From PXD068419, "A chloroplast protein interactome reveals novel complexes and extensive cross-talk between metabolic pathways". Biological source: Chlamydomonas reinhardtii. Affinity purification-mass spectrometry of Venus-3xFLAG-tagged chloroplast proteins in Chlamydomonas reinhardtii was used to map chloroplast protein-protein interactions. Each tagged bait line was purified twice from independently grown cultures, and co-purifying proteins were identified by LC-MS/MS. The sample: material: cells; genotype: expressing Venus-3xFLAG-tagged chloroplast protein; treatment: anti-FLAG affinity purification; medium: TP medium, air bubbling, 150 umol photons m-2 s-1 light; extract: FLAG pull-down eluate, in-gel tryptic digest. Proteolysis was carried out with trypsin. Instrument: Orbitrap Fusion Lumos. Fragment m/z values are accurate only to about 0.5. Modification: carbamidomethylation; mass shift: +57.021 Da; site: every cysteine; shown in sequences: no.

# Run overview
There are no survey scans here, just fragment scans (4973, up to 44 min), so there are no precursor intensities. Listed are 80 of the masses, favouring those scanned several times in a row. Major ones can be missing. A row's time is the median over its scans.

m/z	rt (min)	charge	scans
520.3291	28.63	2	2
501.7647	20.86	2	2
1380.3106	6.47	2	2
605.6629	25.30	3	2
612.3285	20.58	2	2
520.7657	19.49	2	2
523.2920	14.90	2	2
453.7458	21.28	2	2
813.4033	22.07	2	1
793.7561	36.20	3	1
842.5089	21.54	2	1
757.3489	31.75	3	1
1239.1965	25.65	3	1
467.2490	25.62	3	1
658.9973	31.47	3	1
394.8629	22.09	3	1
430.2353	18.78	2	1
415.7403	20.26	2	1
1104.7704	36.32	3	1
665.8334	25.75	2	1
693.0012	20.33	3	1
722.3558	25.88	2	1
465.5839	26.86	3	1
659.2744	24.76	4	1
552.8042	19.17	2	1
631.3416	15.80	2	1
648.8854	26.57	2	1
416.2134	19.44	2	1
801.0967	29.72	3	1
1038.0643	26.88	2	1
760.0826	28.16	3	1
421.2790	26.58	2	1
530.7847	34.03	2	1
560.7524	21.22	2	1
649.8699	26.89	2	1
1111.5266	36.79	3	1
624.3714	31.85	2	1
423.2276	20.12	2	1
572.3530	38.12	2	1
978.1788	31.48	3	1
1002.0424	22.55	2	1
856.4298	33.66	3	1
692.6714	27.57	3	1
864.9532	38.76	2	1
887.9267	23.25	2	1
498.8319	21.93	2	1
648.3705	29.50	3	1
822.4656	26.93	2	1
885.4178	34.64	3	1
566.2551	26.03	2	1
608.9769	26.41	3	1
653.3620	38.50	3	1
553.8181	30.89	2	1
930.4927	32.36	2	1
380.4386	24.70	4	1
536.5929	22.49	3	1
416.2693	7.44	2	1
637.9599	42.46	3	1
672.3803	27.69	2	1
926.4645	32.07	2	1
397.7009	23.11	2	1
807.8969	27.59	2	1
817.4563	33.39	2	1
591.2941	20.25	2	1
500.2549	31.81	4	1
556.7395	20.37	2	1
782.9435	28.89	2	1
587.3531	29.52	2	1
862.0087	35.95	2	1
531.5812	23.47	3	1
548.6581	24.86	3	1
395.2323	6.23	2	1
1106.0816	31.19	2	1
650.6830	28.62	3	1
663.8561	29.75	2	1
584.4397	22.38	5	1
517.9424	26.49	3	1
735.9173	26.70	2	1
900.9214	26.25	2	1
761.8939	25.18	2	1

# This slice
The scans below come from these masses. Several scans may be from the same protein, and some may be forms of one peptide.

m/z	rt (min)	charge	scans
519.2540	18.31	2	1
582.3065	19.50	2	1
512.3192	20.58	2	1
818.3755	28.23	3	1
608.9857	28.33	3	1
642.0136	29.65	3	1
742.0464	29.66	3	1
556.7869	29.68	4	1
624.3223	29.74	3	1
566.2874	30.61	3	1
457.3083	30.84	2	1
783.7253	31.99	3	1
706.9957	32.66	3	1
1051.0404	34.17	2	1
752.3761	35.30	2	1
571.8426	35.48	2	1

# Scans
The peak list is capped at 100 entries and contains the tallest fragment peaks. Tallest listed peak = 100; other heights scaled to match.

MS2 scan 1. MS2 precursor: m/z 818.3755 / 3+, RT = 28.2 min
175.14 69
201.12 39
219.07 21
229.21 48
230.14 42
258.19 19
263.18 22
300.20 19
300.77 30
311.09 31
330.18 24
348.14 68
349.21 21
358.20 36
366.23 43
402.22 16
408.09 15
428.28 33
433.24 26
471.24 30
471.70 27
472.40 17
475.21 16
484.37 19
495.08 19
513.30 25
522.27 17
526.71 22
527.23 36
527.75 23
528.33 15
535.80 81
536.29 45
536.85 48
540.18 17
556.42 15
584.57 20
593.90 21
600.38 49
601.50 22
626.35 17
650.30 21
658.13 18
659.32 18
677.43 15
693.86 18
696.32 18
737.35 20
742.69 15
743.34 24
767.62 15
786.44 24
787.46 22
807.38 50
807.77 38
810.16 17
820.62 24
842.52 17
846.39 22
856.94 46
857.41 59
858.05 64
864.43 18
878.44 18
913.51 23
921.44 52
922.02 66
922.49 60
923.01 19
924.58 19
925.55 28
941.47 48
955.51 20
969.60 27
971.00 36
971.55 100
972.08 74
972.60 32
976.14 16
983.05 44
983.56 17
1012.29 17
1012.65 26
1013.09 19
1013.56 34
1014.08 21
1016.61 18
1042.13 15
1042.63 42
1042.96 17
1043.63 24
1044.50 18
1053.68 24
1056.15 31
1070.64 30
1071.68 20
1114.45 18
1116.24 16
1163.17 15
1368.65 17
Peak identities: 175.14 -> y1 +R; 600.38 -> y5; 300.77 -> y5(2+); 358.20 -> y6(2+) +D; 941.47 -> y8 +PE; 1070.64 -> y9 +E; 535.80 -> y9(2+); 658.13 -> y11(2+) +ED; 743.34 -> y13(2+) +VA; 807.38 -> y14(2+) +E; 857.41 -> y15(2+) +V; 921.44 -> y16(2+) +E; 971.00 -> y17(2+) +V; 366.23 -> b3 +DSY; 513.30 -> b4 +M(ox); 1012.65 -> b18(2+); 484.37 -> y4-NH3; 924.58 -> y8-NH3; 348.14 -> b3-H2O; 495.08 -> b4-H2O; 601.50 -> y5 isotope; 1071.68 -> y9 isotope
Best match: DSYM(ox)VEVEVAEDEPEDVAVRR (99%)

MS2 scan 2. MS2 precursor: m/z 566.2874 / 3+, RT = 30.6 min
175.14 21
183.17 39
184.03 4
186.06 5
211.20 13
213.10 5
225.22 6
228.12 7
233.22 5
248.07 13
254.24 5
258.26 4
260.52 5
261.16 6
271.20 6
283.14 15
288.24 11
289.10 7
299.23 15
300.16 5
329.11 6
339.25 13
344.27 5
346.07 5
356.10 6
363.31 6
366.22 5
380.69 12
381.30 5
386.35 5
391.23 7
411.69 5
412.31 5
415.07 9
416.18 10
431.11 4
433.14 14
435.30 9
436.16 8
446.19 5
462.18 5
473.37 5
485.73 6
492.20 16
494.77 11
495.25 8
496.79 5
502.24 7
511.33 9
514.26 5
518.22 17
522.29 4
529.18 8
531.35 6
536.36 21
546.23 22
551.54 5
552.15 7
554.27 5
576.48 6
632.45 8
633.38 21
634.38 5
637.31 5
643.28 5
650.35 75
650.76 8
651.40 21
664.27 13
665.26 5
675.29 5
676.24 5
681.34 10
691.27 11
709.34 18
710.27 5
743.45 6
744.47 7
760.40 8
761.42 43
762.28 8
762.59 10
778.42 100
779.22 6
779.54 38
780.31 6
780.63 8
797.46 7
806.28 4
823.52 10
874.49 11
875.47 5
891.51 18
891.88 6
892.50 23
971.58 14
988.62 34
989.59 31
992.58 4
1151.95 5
Peak identities: 175.14 -> y1 +R; 288.24 -> y2 +I; 435.30 -> y3 +F; 536.36 -> y4 +T; 650.35 -> y5 +N; 778.42 -> y6 +Q; 891.51 -> y7 +L; 988.62 -> y8 +P; 494.77 -> y8(2+); 576.48 -> y9(2+) +Y; 248.07 -> b2 +SC; 433.14 -> b4 +QG; 546.23 -> b5 +I; 709.34 -> b6 +Y; 806.28 -> b7 +P; 271.20 -> y2-NH3; 760.40 -> y6-H2O; 874.49 -> y7-NH3; 971.58 -> y8-NH3; 415.07 -> b4-H2O; 416.18 -> b4-NH3; 529.18 -> b5-NH3; 691.27 -> b6-H2O; 681.34 -> a6; 518.22 -> a5 or y4-H2O; 761.42 -> y6-NH3 or b13(2+); 710.27 -> b6 isotope; 779.22 -> y6 isotope; 875.47 -> y7-NH3 isotope
Best match: SCQGIYPLQNTFIR (99%)

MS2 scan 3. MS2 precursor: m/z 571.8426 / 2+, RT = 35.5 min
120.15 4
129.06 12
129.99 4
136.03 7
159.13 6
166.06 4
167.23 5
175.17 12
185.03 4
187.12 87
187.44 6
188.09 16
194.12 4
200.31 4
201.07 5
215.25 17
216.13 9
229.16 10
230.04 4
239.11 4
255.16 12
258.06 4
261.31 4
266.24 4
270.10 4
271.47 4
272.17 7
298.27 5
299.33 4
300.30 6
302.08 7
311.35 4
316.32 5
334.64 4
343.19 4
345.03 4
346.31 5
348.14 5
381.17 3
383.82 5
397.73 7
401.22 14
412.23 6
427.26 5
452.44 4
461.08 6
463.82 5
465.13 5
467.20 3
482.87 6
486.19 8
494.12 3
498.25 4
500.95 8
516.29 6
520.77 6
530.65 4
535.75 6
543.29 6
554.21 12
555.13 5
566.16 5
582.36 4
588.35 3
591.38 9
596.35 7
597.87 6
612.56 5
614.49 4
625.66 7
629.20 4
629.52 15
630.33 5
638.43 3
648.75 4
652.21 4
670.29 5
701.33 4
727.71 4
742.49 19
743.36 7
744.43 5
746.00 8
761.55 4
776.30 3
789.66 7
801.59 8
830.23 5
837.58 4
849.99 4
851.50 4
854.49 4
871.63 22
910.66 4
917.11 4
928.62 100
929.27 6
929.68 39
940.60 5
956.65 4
Peak identities: 175.17 -> y1 +R; 516.29 -> y4 +DLL; 629.52 -> y5 +L; 871.63 -> y7 +EL; 928.62 -> y8 +G; 215.25 -> b2 +TL; 272.17 -> b3 +G; 401.22 -> b4 +E; 255.16 -> b3-NH3; 837.58 -> b8-H2O; 187.12 -> a2; 742.49 -> b7 or y6; 630.33 -> y5 isotope
Best match: TLGELLDLLR (99%)

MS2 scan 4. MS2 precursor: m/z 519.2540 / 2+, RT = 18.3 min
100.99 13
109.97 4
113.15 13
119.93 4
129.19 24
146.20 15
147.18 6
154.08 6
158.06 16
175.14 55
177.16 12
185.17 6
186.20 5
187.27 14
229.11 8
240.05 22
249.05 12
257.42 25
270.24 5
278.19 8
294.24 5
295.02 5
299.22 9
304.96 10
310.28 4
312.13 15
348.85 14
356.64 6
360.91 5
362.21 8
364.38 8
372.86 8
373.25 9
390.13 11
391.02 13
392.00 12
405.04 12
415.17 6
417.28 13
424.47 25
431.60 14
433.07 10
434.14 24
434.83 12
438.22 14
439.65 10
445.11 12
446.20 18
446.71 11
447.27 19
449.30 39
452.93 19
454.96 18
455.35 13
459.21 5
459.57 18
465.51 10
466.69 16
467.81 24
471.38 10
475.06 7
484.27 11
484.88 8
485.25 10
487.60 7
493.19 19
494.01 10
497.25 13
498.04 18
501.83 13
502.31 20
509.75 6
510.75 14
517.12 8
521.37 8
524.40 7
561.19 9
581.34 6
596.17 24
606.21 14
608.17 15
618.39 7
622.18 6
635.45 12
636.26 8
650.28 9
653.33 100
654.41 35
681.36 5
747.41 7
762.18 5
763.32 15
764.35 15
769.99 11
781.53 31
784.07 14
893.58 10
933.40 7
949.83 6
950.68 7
Peak identities: 175.14 -> y1 +R; 312.13 -> y2 +H; 449.30 -> y3 +H; 596.17 -> y4 +F; 653.33 -> y5 +G; 781.53 -> y6 +Q; 455.35 -> y7(2+) +Q; 129.19 -> b2 +AG; 294.24 -> y2-H2O; 240.05 -> b3-NH3; 100.99 -> a2; 229.11 -> a3; 109.97 -> Imm-H; 654.41 -> y5 isotope
Best match: AGQQGFHHR (99%)

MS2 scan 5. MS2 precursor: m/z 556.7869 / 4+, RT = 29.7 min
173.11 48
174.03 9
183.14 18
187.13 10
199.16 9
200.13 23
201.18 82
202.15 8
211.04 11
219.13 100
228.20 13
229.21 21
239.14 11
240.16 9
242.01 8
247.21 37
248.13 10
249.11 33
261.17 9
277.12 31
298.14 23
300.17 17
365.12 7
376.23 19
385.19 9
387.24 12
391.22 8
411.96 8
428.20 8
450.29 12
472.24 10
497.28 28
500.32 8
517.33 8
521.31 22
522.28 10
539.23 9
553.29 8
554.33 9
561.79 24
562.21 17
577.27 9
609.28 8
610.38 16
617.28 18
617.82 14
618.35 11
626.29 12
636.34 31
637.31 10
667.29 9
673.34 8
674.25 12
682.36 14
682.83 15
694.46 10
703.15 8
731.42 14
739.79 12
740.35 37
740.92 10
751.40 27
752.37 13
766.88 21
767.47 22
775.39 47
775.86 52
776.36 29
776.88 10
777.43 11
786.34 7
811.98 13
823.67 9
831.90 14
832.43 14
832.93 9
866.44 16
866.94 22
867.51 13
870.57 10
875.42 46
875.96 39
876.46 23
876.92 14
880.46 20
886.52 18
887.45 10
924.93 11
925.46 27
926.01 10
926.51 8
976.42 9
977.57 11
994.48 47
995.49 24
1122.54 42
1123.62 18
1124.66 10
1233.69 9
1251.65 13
Peak identities: 450.29 -> y3 +FRK; 521.31 -> y4 +A; 636.34 -> y5 +D; 751.40 -> y6 +D; 880.46 -> y7 +E; 994.48 -> y8 +N; 1122.54 -> y9 +K; 561.79 -> y9(2+); 626.29 -> y10(2+) +Q; 682.83 -> y11(2+) +L; 740.35 -> y12(2+) +D; 775.86 -> y13(2+) +A; 831.90 -> y14(2+) +L; 875.42 -> y15(2+) +S; 925.46 -> y16(2+) +V; 247.21 -> b2 +VF; 376.23 -> b3 +E; 976.42 -> y8-H2O; 219.13 -> a2; 673.34 -> b12(2+) or y11-H2O(2+); 522.28 -> y4 isotope; 637.31 -> y5 isotope; 752.37 -> y6 isotope; 995.49 -> y8 isotope; 1123.62 -> y9 isotope
Best match: VFEVSLADLQKNEDDAFRK (99%)

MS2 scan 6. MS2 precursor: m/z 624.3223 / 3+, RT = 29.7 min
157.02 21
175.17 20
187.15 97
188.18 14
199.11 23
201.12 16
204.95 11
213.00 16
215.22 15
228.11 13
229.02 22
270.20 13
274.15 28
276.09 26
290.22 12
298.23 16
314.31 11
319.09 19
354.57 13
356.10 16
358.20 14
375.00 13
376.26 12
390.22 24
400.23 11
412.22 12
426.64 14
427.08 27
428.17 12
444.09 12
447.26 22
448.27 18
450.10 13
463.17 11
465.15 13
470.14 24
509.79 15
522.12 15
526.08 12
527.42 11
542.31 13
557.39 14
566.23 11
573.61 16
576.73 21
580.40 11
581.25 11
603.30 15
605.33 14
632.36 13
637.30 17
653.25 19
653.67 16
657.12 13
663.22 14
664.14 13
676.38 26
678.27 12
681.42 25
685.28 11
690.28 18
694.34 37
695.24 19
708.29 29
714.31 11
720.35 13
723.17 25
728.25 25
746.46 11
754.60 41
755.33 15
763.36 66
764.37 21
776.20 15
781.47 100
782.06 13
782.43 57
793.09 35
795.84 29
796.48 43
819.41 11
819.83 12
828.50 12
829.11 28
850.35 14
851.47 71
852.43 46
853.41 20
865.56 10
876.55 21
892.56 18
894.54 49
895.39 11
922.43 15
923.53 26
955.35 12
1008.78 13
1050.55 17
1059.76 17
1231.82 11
Peak identities: 175.17 -> y1 +R; 274.15 -> y2 +V; 522.12 -> y4 +FT; 653.25 -> y5 +M; 754.60 -> y6 +T; 851.47 -> y7 +P; 922.43 -> y8 +A; 1050.55 -> y9 +K; 526.08 -> y9(2+); 708.29 -> b5; 412.22 -> b3-H2O; 690.28 -> b5-H2O; 852.43 -> y7 isotope
Best match: KDWYDIKAPTMFTVR (99%)

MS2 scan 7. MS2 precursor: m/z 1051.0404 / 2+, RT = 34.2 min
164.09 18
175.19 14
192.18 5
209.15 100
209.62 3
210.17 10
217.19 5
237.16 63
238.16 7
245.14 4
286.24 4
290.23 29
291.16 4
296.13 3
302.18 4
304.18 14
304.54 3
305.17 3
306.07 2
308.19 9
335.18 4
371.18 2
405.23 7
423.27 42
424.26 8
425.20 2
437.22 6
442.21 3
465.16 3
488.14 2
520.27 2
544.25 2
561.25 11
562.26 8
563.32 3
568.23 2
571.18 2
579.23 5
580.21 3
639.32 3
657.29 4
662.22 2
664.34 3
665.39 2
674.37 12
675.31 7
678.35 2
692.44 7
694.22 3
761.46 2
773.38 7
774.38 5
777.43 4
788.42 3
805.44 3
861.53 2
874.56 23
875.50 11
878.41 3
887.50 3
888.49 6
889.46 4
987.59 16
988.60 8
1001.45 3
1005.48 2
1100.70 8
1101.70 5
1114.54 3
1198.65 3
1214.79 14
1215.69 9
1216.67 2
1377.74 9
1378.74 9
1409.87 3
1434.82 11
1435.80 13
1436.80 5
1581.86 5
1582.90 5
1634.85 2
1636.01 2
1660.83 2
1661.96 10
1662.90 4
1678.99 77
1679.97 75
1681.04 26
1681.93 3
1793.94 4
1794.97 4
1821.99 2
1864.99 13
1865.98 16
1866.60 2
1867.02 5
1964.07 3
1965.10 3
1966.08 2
Peak identities: 175.19 -> y1 +R; 304.18 -> y2 +E; 561.25 -> y5 +GAE; 674.37 -> y6 +L; 773.38 -> y7 +V; 874.56 -> y8 +T; 987.59 -> y9 +L; 1100.70 -> y10 +L; 1214.79 -> y11 +N; 1377.74 -> y12 +Y; 1434.82 -> y13 +G; 1581.86 -> y14 +F; 1678.99 -> y15 +P; 1793.94 -> y16 +D; 1864.99 -> y17 +A; 1964.07 -> y18 +V; 237.16 -> b2 +HV; 308.19 -> b3 +A; 423.27 -> b4 +D; 520.27 -> b5 +P; 887.50 -> b8 +FGY; 1001.45 -> b9 +N; 1114.54 -> b10 +L; 286.24 -> y2-H2O; 544.25 -> y5-NH3; 657.29 -> y6-NH3; 1660.83 -> y15-H2O; 1661.96 -> y15-NH3; 290.23 -> b3-H2O; 405.23 -> b4-H2O; 1409.87 -> b13-H2O; 209.15 -> a2; 639.32 -> a6; 424.26 -> b4 isotope; 875.50 -> y8 isotope; 988.60 -> y9 isotope; 1101.70 -> y10 isotope; 1215.69 -> y11 isotope; 1378.74 -> y12 isotope; 1582.90 -> y14 isotope; 1662.90 -> y15-NH3 isotope; 1679.97 -> y15 isotope; 1794.97 -> y16 isotope; 1865.98 -> y17 isotope; 1965.10 -> y18 isotope
Best match: HVADPFGYNLLTVLGAEER (99%)

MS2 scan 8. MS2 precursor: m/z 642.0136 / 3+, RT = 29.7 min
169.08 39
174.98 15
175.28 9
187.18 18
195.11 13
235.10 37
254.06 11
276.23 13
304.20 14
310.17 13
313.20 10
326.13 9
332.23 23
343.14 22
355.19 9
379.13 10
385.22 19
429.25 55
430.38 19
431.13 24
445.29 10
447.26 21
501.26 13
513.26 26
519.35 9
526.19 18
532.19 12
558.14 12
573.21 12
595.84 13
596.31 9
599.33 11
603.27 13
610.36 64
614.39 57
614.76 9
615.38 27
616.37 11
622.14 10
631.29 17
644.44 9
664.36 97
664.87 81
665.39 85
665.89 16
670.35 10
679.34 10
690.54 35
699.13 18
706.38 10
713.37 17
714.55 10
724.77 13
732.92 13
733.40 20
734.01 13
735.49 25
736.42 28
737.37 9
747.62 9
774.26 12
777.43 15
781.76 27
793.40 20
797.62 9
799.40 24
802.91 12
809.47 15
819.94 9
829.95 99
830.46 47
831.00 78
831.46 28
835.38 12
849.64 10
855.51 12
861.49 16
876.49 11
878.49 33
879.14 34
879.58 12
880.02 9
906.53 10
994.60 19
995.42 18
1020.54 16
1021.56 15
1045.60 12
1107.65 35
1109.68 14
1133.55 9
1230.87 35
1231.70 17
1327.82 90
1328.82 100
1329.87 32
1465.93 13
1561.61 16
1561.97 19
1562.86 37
Peak identities: 174.98 -> y1 +R; 343.14 -> y3 +PA; 513.26 -> y5 +GL; 614.39 -> y6 +T; 713.37 -> y7 +V; 1020.54 -> y9 +CF; 1133.55 -> y10 +I; 1230.87 -> y11 +P; 1327.82 -> y12 +P; 664.36 -> y12(2+); 732.92 -> y13(2+) +H; 1561.97 -> y14 +P; 781.76 -> y14(2+); 829.95 -> y15(2+) +P; 878.49 -> y16(2+) +P; 169.08 -> b2 +AP; 706.38 -> b13(2+); 596.31 -> y6-H2O; 714.55 -> y7 isotope; 1231.70 -> y11 isotope
Best match: APPPPHPPICFVTGLPAR (99%)

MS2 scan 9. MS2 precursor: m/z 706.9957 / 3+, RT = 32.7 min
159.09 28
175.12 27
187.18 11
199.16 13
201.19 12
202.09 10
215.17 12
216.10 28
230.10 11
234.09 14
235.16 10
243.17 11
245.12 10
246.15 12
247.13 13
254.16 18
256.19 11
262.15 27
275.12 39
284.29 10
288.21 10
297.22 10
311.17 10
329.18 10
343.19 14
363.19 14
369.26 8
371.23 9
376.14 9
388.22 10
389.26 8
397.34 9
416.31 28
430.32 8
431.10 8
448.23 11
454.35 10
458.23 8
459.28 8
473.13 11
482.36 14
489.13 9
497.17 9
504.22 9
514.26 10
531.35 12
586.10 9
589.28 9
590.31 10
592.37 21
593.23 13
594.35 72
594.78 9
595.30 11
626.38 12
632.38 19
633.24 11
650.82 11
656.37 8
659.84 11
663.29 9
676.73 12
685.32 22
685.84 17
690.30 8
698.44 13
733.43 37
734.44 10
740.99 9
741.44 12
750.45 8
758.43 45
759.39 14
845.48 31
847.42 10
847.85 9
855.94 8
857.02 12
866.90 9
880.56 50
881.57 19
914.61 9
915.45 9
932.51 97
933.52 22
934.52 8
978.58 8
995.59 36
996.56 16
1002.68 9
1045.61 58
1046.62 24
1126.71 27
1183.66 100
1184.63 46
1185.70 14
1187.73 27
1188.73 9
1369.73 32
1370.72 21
Peak identities: 175.12 -> y1 +R; 288.21 -> y2 +L; 416.31 -> y3 +K; 531.35 -> y4 +D; 632.38 -> y5 +T; 733.43 -> y6 +T; 880.56 -> y7 +F; 995.59 -> y8 +D; 1183.66 -> y10 +GM; 592.37 -> y10(2+); 1369.73 -> y11 +W; 275.12 -> b2 +NC; 388.22 -> b3 +L; 497.17 -> b8(2+); 371.23 -> b3-NH3; 247.13 -> a2; 159.09 -> Imm-W; 734.44 -> y6 isotope; 881.57 -> y7 isotope; 996.56 -> y8 isotope; 1184.63 -> y10 isotope; 1370.72 -> y11 isotope
Best match: NCLTNFWGMDFTTDKLR (99%)

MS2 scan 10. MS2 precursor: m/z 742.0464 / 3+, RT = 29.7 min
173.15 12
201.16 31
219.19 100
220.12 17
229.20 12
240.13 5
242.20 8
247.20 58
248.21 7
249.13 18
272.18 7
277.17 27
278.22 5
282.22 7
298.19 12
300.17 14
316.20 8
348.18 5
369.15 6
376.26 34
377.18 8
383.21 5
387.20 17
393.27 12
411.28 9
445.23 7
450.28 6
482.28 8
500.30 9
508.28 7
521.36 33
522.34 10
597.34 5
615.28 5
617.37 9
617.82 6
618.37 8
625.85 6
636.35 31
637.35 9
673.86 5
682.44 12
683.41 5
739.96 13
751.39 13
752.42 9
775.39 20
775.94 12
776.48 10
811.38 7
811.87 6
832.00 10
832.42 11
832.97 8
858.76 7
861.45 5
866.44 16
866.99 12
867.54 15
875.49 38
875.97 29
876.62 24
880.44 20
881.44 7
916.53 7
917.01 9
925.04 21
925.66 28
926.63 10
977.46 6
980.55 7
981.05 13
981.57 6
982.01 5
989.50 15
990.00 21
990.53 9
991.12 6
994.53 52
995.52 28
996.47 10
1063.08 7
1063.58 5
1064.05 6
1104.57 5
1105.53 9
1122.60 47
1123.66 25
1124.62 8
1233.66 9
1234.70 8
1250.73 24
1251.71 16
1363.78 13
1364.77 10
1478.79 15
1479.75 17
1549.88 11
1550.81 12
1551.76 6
Same neutral mass as scan 5, in a different charge state and at about the same time. Shared peaks include scan 5's y8, y9, y10(2+), y11(2+), y12(2+), y13(2+), y15(2+) and y16(2+).
Peak identities: 450.28 -> y3 +FRK; 521.36 -> y4 +A; 636.35 -> y5 +D; 751.39 -> y6 +D; 880.44 -> y7 +E; 994.53 -> y8 +N; 1122.60 -> y9 +K; 1250.73 -> y10 +Q; 625.85 -> y10(2+); 1363.78 -> y11 +L; 682.44 -> y11(2+); 1478.79 -> y12 +D; 739.96 -> y12(2+); 1549.88 -> y13 +A; 775.39 -> y13(2+); 832.42 -> y14(2+) +L; 875.49 -> y15(2+) +S; 925.04 -> y16(2+) +V; 989.50 -> y17(2+) +E; 1063.08 -> y18(2+) +F; 247.20 -> b2 +VF; 376.26 -> b3 +E; 861.45 -> b8; 977.46 -> y8-NH3; 1104.57 -> y9-H2O; 1105.53 -> y9-NH3; 1233.66 -> y10-NH3; 866.44 -> y15-H2O(2+); 980.55 -> y17-H2O(2+); 229.20 -> b2-H2O; 219.19 -> a2; 348.18 -> a3; 377.18 -> b3 isotope; 522.34 -> y4 isotope; 637.35 -> y5 isotope; 881.44 -> y7 isotope; 995.52 -> y8 isotope; 1123.66 -> y9 isotope; 1234.70 -> y10-NH3 isotope; 1251.71 -> y10 isotope; 1364.77 -> y11 isotope; 1479.75 -> y12 isotope; 1550.81 -> y13 isotope
Best match: VFEVSLADLQKNEDDAFRK (99%)

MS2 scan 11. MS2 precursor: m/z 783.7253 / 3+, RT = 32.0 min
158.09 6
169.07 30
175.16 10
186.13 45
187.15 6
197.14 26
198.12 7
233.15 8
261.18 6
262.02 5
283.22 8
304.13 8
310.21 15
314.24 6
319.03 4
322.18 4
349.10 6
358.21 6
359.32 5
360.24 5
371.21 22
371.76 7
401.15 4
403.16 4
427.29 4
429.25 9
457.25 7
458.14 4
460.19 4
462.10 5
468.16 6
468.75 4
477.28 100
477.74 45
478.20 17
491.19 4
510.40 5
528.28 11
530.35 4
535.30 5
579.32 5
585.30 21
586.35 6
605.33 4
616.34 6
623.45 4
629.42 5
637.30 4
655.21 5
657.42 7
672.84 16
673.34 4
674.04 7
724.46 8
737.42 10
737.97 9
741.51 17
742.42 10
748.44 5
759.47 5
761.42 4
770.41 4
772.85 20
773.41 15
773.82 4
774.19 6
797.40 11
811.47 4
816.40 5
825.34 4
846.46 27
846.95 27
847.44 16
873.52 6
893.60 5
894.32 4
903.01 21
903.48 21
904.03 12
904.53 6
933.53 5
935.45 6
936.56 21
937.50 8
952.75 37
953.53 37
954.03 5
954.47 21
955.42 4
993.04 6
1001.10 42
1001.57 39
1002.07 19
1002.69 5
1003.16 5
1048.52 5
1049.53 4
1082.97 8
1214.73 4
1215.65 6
Peak identities: 175.16 -> y1 +R; 360.24 -> y3 +GQ; 585.30 -> y5 +PQ; 741.51 -> y6 +R; 371.21 -> y6(2+); 477.28 -> y8(2+) +PD; 616.34 -> y10(2+) +YD; 672.84 -> y11(2+) +L; 737.42 -> y12(2+) +E; 772.85 -> y13(2+) +A; 846.46 -> y14(2+) +F; 903.01 -> y15(2+) +L; 952.75 -> y16(2+) +V; 1001.10 -> y17(2+) +P; 1082.97 -> y18(2+) +Y; 186.13 -> b2 +AN; 349.10 -> b3 +Y; 936.56 -> y8-NH3; 169.07 -> b2-NH3; 528.28 -> b5-NH3; 586.35 -> y5 isotope; 742.42 -> y6 isotope; 937.50 -> y8-NH3 isotope
Best match: ANYPVLFAELYDPDRPQGQR (99%)

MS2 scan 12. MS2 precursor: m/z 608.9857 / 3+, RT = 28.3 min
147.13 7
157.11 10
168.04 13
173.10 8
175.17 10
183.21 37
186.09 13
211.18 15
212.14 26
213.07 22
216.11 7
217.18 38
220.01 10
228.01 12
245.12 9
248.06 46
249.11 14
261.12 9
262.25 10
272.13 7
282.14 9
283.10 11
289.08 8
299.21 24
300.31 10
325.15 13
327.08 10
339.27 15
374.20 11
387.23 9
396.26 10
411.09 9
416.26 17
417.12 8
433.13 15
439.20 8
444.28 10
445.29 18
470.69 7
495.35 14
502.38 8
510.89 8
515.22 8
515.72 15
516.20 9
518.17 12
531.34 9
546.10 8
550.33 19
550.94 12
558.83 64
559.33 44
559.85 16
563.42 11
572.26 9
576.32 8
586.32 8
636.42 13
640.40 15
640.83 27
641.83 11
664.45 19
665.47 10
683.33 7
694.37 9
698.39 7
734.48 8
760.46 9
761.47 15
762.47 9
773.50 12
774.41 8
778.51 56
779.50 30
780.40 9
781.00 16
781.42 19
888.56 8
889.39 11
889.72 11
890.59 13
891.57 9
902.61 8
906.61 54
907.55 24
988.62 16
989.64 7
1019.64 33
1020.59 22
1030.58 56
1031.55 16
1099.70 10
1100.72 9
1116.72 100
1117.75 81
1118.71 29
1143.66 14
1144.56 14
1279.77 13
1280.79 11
Compared with scan 2, the neutral mass is about 128.09 Da heavier. Shared peaks include that scan's b2 and b4. Shifted by that mass: that scan's y2 to 416.26 (y3 here), y3 to 563.42 (y4 here), y4 to 664.45 (y5 here), y5 to 778.51 (y6 here), y6 to 906.61 (y7 here).
Peak identities: 147.13 -> y1 +K; 416.26 -> y3 +IR; 563.42 -> y4 +F; 664.45 -> y5 +T; 778.51 -> y6 +N; 906.61 -> y7 +Q; 1019.64 -> y8 +L; 1116.72 -> y9 +P; 558.83 -> y9(2+); 1279.77 -> y10 +Y; 640.40 -> y10(2+); 248.06 -> b2 +SC; 433.13 -> b4 +QG; 217.18 -> b4(2+); 760.46 -> y6-H2O; 761.47 -> y6-NH3; 1099.70 -> y9-NH3; 515.22 -> b9-H2O(2+); 572.26 -> b10-H2O(2+); 220.01 -> a2; 665.47 -> y5 isotope; 762.47 -> y6-NH3 isotope; 779.50 -> y6 isotope; 907.55 -> y7 isotope; 1020.59 -> y8 isotope; 1100.72 -> y9-NH3 isotope; 1117.75 -> y9 isotope; 1280.79 -> y10 isotope
Best match: SCQGIYPLQNTFIRK (99%)

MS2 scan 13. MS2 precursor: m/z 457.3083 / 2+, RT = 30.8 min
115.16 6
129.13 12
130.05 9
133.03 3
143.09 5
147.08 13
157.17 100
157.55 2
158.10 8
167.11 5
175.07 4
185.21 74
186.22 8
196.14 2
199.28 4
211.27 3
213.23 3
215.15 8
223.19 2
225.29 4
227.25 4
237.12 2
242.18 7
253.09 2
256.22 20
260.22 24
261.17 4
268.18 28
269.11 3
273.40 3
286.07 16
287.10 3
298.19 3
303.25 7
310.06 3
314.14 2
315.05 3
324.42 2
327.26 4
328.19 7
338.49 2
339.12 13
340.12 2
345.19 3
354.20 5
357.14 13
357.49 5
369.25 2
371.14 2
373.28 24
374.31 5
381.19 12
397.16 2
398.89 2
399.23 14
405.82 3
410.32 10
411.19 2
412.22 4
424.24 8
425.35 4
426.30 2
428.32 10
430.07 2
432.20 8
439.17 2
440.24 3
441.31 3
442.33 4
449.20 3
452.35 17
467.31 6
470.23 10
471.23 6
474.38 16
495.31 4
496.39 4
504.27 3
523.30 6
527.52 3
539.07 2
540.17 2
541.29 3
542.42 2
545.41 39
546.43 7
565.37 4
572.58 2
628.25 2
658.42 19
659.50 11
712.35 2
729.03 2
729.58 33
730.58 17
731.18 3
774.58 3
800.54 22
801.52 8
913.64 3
Peak identities: 147.08 -> y1 +K; 260.22 -> y2 +L; 373.28 -> y3 +L; 474.38 -> y4 +T; 545.41 -> y5 +A; 658.42 -> y6 +L; 729.58 -> y7 +A; 800.54 -> y8 +A; 185.21 -> b2 +LA; 256.22 -> b3 +A; 369.25 -> b4 +L; 440.24 -> b5 +A; 541.29 -> b6 +T; 129.13 -> y1-H2O; 242.18 -> y2-H2O; 167.11 -> b2-H2O; 523.30 -> b6-H2O; 157.17 -> a2; 374.31 -> y3 isotope; 546.43 -> y5 isotope; 659.50 -> y6 isotope; 730.58 -> y7 isotope; 801.52 -> y8 isotope
Best match: LAALATLLK (99%)

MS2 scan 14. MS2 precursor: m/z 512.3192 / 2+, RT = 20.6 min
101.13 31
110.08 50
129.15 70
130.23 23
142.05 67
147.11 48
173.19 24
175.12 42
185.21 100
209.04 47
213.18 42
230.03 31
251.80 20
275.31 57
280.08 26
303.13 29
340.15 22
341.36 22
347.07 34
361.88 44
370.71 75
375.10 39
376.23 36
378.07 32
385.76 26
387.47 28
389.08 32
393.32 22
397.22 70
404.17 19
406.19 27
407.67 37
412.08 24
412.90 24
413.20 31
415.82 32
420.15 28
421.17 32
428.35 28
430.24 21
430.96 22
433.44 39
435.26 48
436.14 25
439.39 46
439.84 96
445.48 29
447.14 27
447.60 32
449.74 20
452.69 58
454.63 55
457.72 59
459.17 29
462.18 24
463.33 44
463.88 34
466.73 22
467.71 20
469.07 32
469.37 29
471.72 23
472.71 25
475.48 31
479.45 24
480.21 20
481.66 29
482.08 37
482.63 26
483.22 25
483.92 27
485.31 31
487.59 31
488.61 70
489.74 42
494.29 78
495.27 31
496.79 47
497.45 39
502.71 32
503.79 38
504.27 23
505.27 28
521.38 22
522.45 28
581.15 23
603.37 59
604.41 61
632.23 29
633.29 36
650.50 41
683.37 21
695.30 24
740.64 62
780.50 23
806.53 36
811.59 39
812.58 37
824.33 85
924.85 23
Peak identities: 147.11 -> y1 +K; 275.31 -> y2 +K; 251.80 -> y4(2+) +QV; 603.37 -> y5 +T; 740.64 -> y6 +H; 811.59 -> y7 +A; 213.18 -> b2 +VL; 421.17 -> b4 +AH; 522.45 -> b5 +T; 650.50 -> b6 +Q; 129.15 -> y1-H2O; 185.21 -> a2; 503.79 -> precursor-H2O(2+); 110.08 -> Imm-H
Best match: VLAHTQVKK (99%)

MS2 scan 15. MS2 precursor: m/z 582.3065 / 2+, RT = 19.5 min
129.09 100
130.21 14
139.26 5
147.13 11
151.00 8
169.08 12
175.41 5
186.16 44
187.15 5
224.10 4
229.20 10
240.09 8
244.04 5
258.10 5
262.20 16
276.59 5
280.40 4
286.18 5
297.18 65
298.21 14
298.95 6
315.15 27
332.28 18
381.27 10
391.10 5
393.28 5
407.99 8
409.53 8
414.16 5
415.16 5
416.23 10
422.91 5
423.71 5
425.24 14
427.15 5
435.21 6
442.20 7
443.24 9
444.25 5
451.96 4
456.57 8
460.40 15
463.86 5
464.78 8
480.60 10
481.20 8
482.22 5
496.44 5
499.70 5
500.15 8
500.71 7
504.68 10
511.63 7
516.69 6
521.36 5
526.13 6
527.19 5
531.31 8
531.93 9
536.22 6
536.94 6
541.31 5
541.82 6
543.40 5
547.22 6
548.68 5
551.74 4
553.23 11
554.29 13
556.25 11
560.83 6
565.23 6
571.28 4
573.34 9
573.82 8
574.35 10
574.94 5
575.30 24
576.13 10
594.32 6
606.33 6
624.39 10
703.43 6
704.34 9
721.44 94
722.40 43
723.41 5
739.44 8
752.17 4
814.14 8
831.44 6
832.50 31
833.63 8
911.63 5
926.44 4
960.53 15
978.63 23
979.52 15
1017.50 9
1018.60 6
Peak identities: 147.13 -> y1 +K; 262.20 -> y2 +D; 553.23 -> y4 +KY; 624.39 -> y5 +A; 721.44 -> y6 +P; 978.63 -> y8 +EQ; 186.16 -> b2 +GK; 315.15 -> b3 +E; 443.24 -> b4 +Q; 739.44 -> b7 +PAK; 1017.50 -> b9 +YD; 129.09 -> y1-H2O; 606.33 -> y5-H2O; 703.43 -> y6-H2O; 704.34 -> y6-NH3; 831.44 -> y7-H2O; 832.50 -> y7-NH3; 960.53 -> y8-H2O; 169.08 -> b2-NH3; 297.18 -> b3-H2O; 594.32 -> b6-NH3; 425.24 -> y3 or b4-H2O; 573.34 -> precursor-H2O(2+); 722.40 -> y6 isotope; 833.63 -> y7-NH3 isotope; 979.52 -> y8 isotope; 1018.60 -> b9 isotope
Best match: GKEQPAKYDK (99%)

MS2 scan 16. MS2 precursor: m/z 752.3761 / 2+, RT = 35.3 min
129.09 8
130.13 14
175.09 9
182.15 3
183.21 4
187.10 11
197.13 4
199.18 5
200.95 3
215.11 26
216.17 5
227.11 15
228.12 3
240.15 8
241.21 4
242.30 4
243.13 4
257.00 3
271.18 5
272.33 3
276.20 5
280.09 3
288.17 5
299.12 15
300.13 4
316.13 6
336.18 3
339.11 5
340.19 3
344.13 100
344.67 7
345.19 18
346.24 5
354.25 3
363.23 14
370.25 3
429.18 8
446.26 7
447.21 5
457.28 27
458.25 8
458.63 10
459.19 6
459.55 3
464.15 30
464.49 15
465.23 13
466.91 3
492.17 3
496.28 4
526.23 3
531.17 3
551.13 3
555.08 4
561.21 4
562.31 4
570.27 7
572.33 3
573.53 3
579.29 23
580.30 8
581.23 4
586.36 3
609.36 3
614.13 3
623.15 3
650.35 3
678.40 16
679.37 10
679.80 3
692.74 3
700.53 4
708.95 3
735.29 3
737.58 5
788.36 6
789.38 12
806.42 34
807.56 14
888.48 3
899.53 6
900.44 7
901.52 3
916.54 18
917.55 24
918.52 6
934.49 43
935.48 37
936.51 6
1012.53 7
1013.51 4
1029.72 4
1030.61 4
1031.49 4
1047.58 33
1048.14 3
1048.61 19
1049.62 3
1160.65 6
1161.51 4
Peak identities: none made
Best match: unknown

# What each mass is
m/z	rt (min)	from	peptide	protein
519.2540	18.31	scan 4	AGQQGFHHR	Uncharacterized protein (A8ID84)
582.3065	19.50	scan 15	GKEQPAKYDK	Nop domain-containing protein (A0A2K3DAI9)
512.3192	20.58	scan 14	VLAHTQVKK	Uncharacterized protein (A8ID84)
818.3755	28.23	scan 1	DSYM(ox)VEVEVAEDEPEDVAVRR	Uncharacterized protein (A8HPN4)
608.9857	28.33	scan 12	SCQGIYPLQNTFIRK	CHLREDRAFT_168484
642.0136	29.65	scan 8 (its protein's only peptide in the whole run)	APPPPHPPICFVTGLPAR	Vps72/YL1 C-terminal domain-containing protein (A0A2K3CQS8) (rests on one peptide)
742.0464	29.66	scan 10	VFEVSLADLQKNEDDAFRK	CHLREDRAFT_168484
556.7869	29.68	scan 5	VFEVSLADLQKNEDDAFRK	CHLREDRAFT_168484
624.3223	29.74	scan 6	KDWYDIKAPTMFTVR	CHLREDRAFT_168484
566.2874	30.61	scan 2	SCQGIYPLQNTFIR	CHLREDRAFT_168484
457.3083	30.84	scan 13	LAALATLLK	Uncharacterized protein (A0A2K3DYF9)
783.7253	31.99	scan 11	ANYPVLFAELYDPDRPQGQR	Galactose oxidase-like Early set domain-containing protein (A0A2K3DSC2)
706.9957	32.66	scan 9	NCLTNFWGMDFTTDKLR	CHLREDRAFT_168484
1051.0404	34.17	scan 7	HVADPFGYNLLTVLGAEER	lhcb5
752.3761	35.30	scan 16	unknown	-
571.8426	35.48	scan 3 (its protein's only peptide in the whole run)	TLGELLDLLR	ARID domain-containing protein (A0A2K3D2T6) (rests on one peptide)

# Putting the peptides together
- Scans 2, 5, 6, 9, 10 and 12: 5 peptides of Small ribosomal subunit protein eS1 (CHLREDRAFT_168484, A8HS48). These scans cover residues 27-41, 65-83, 95-111 and 200-214 of its 259 residues.
- Scans 4 and 14: 2 peptides of Uncharacterized protein (CHLRE_10g417700v5, A8ID84). These scans cover residues 160-168 and 267-275 of its 386 residues.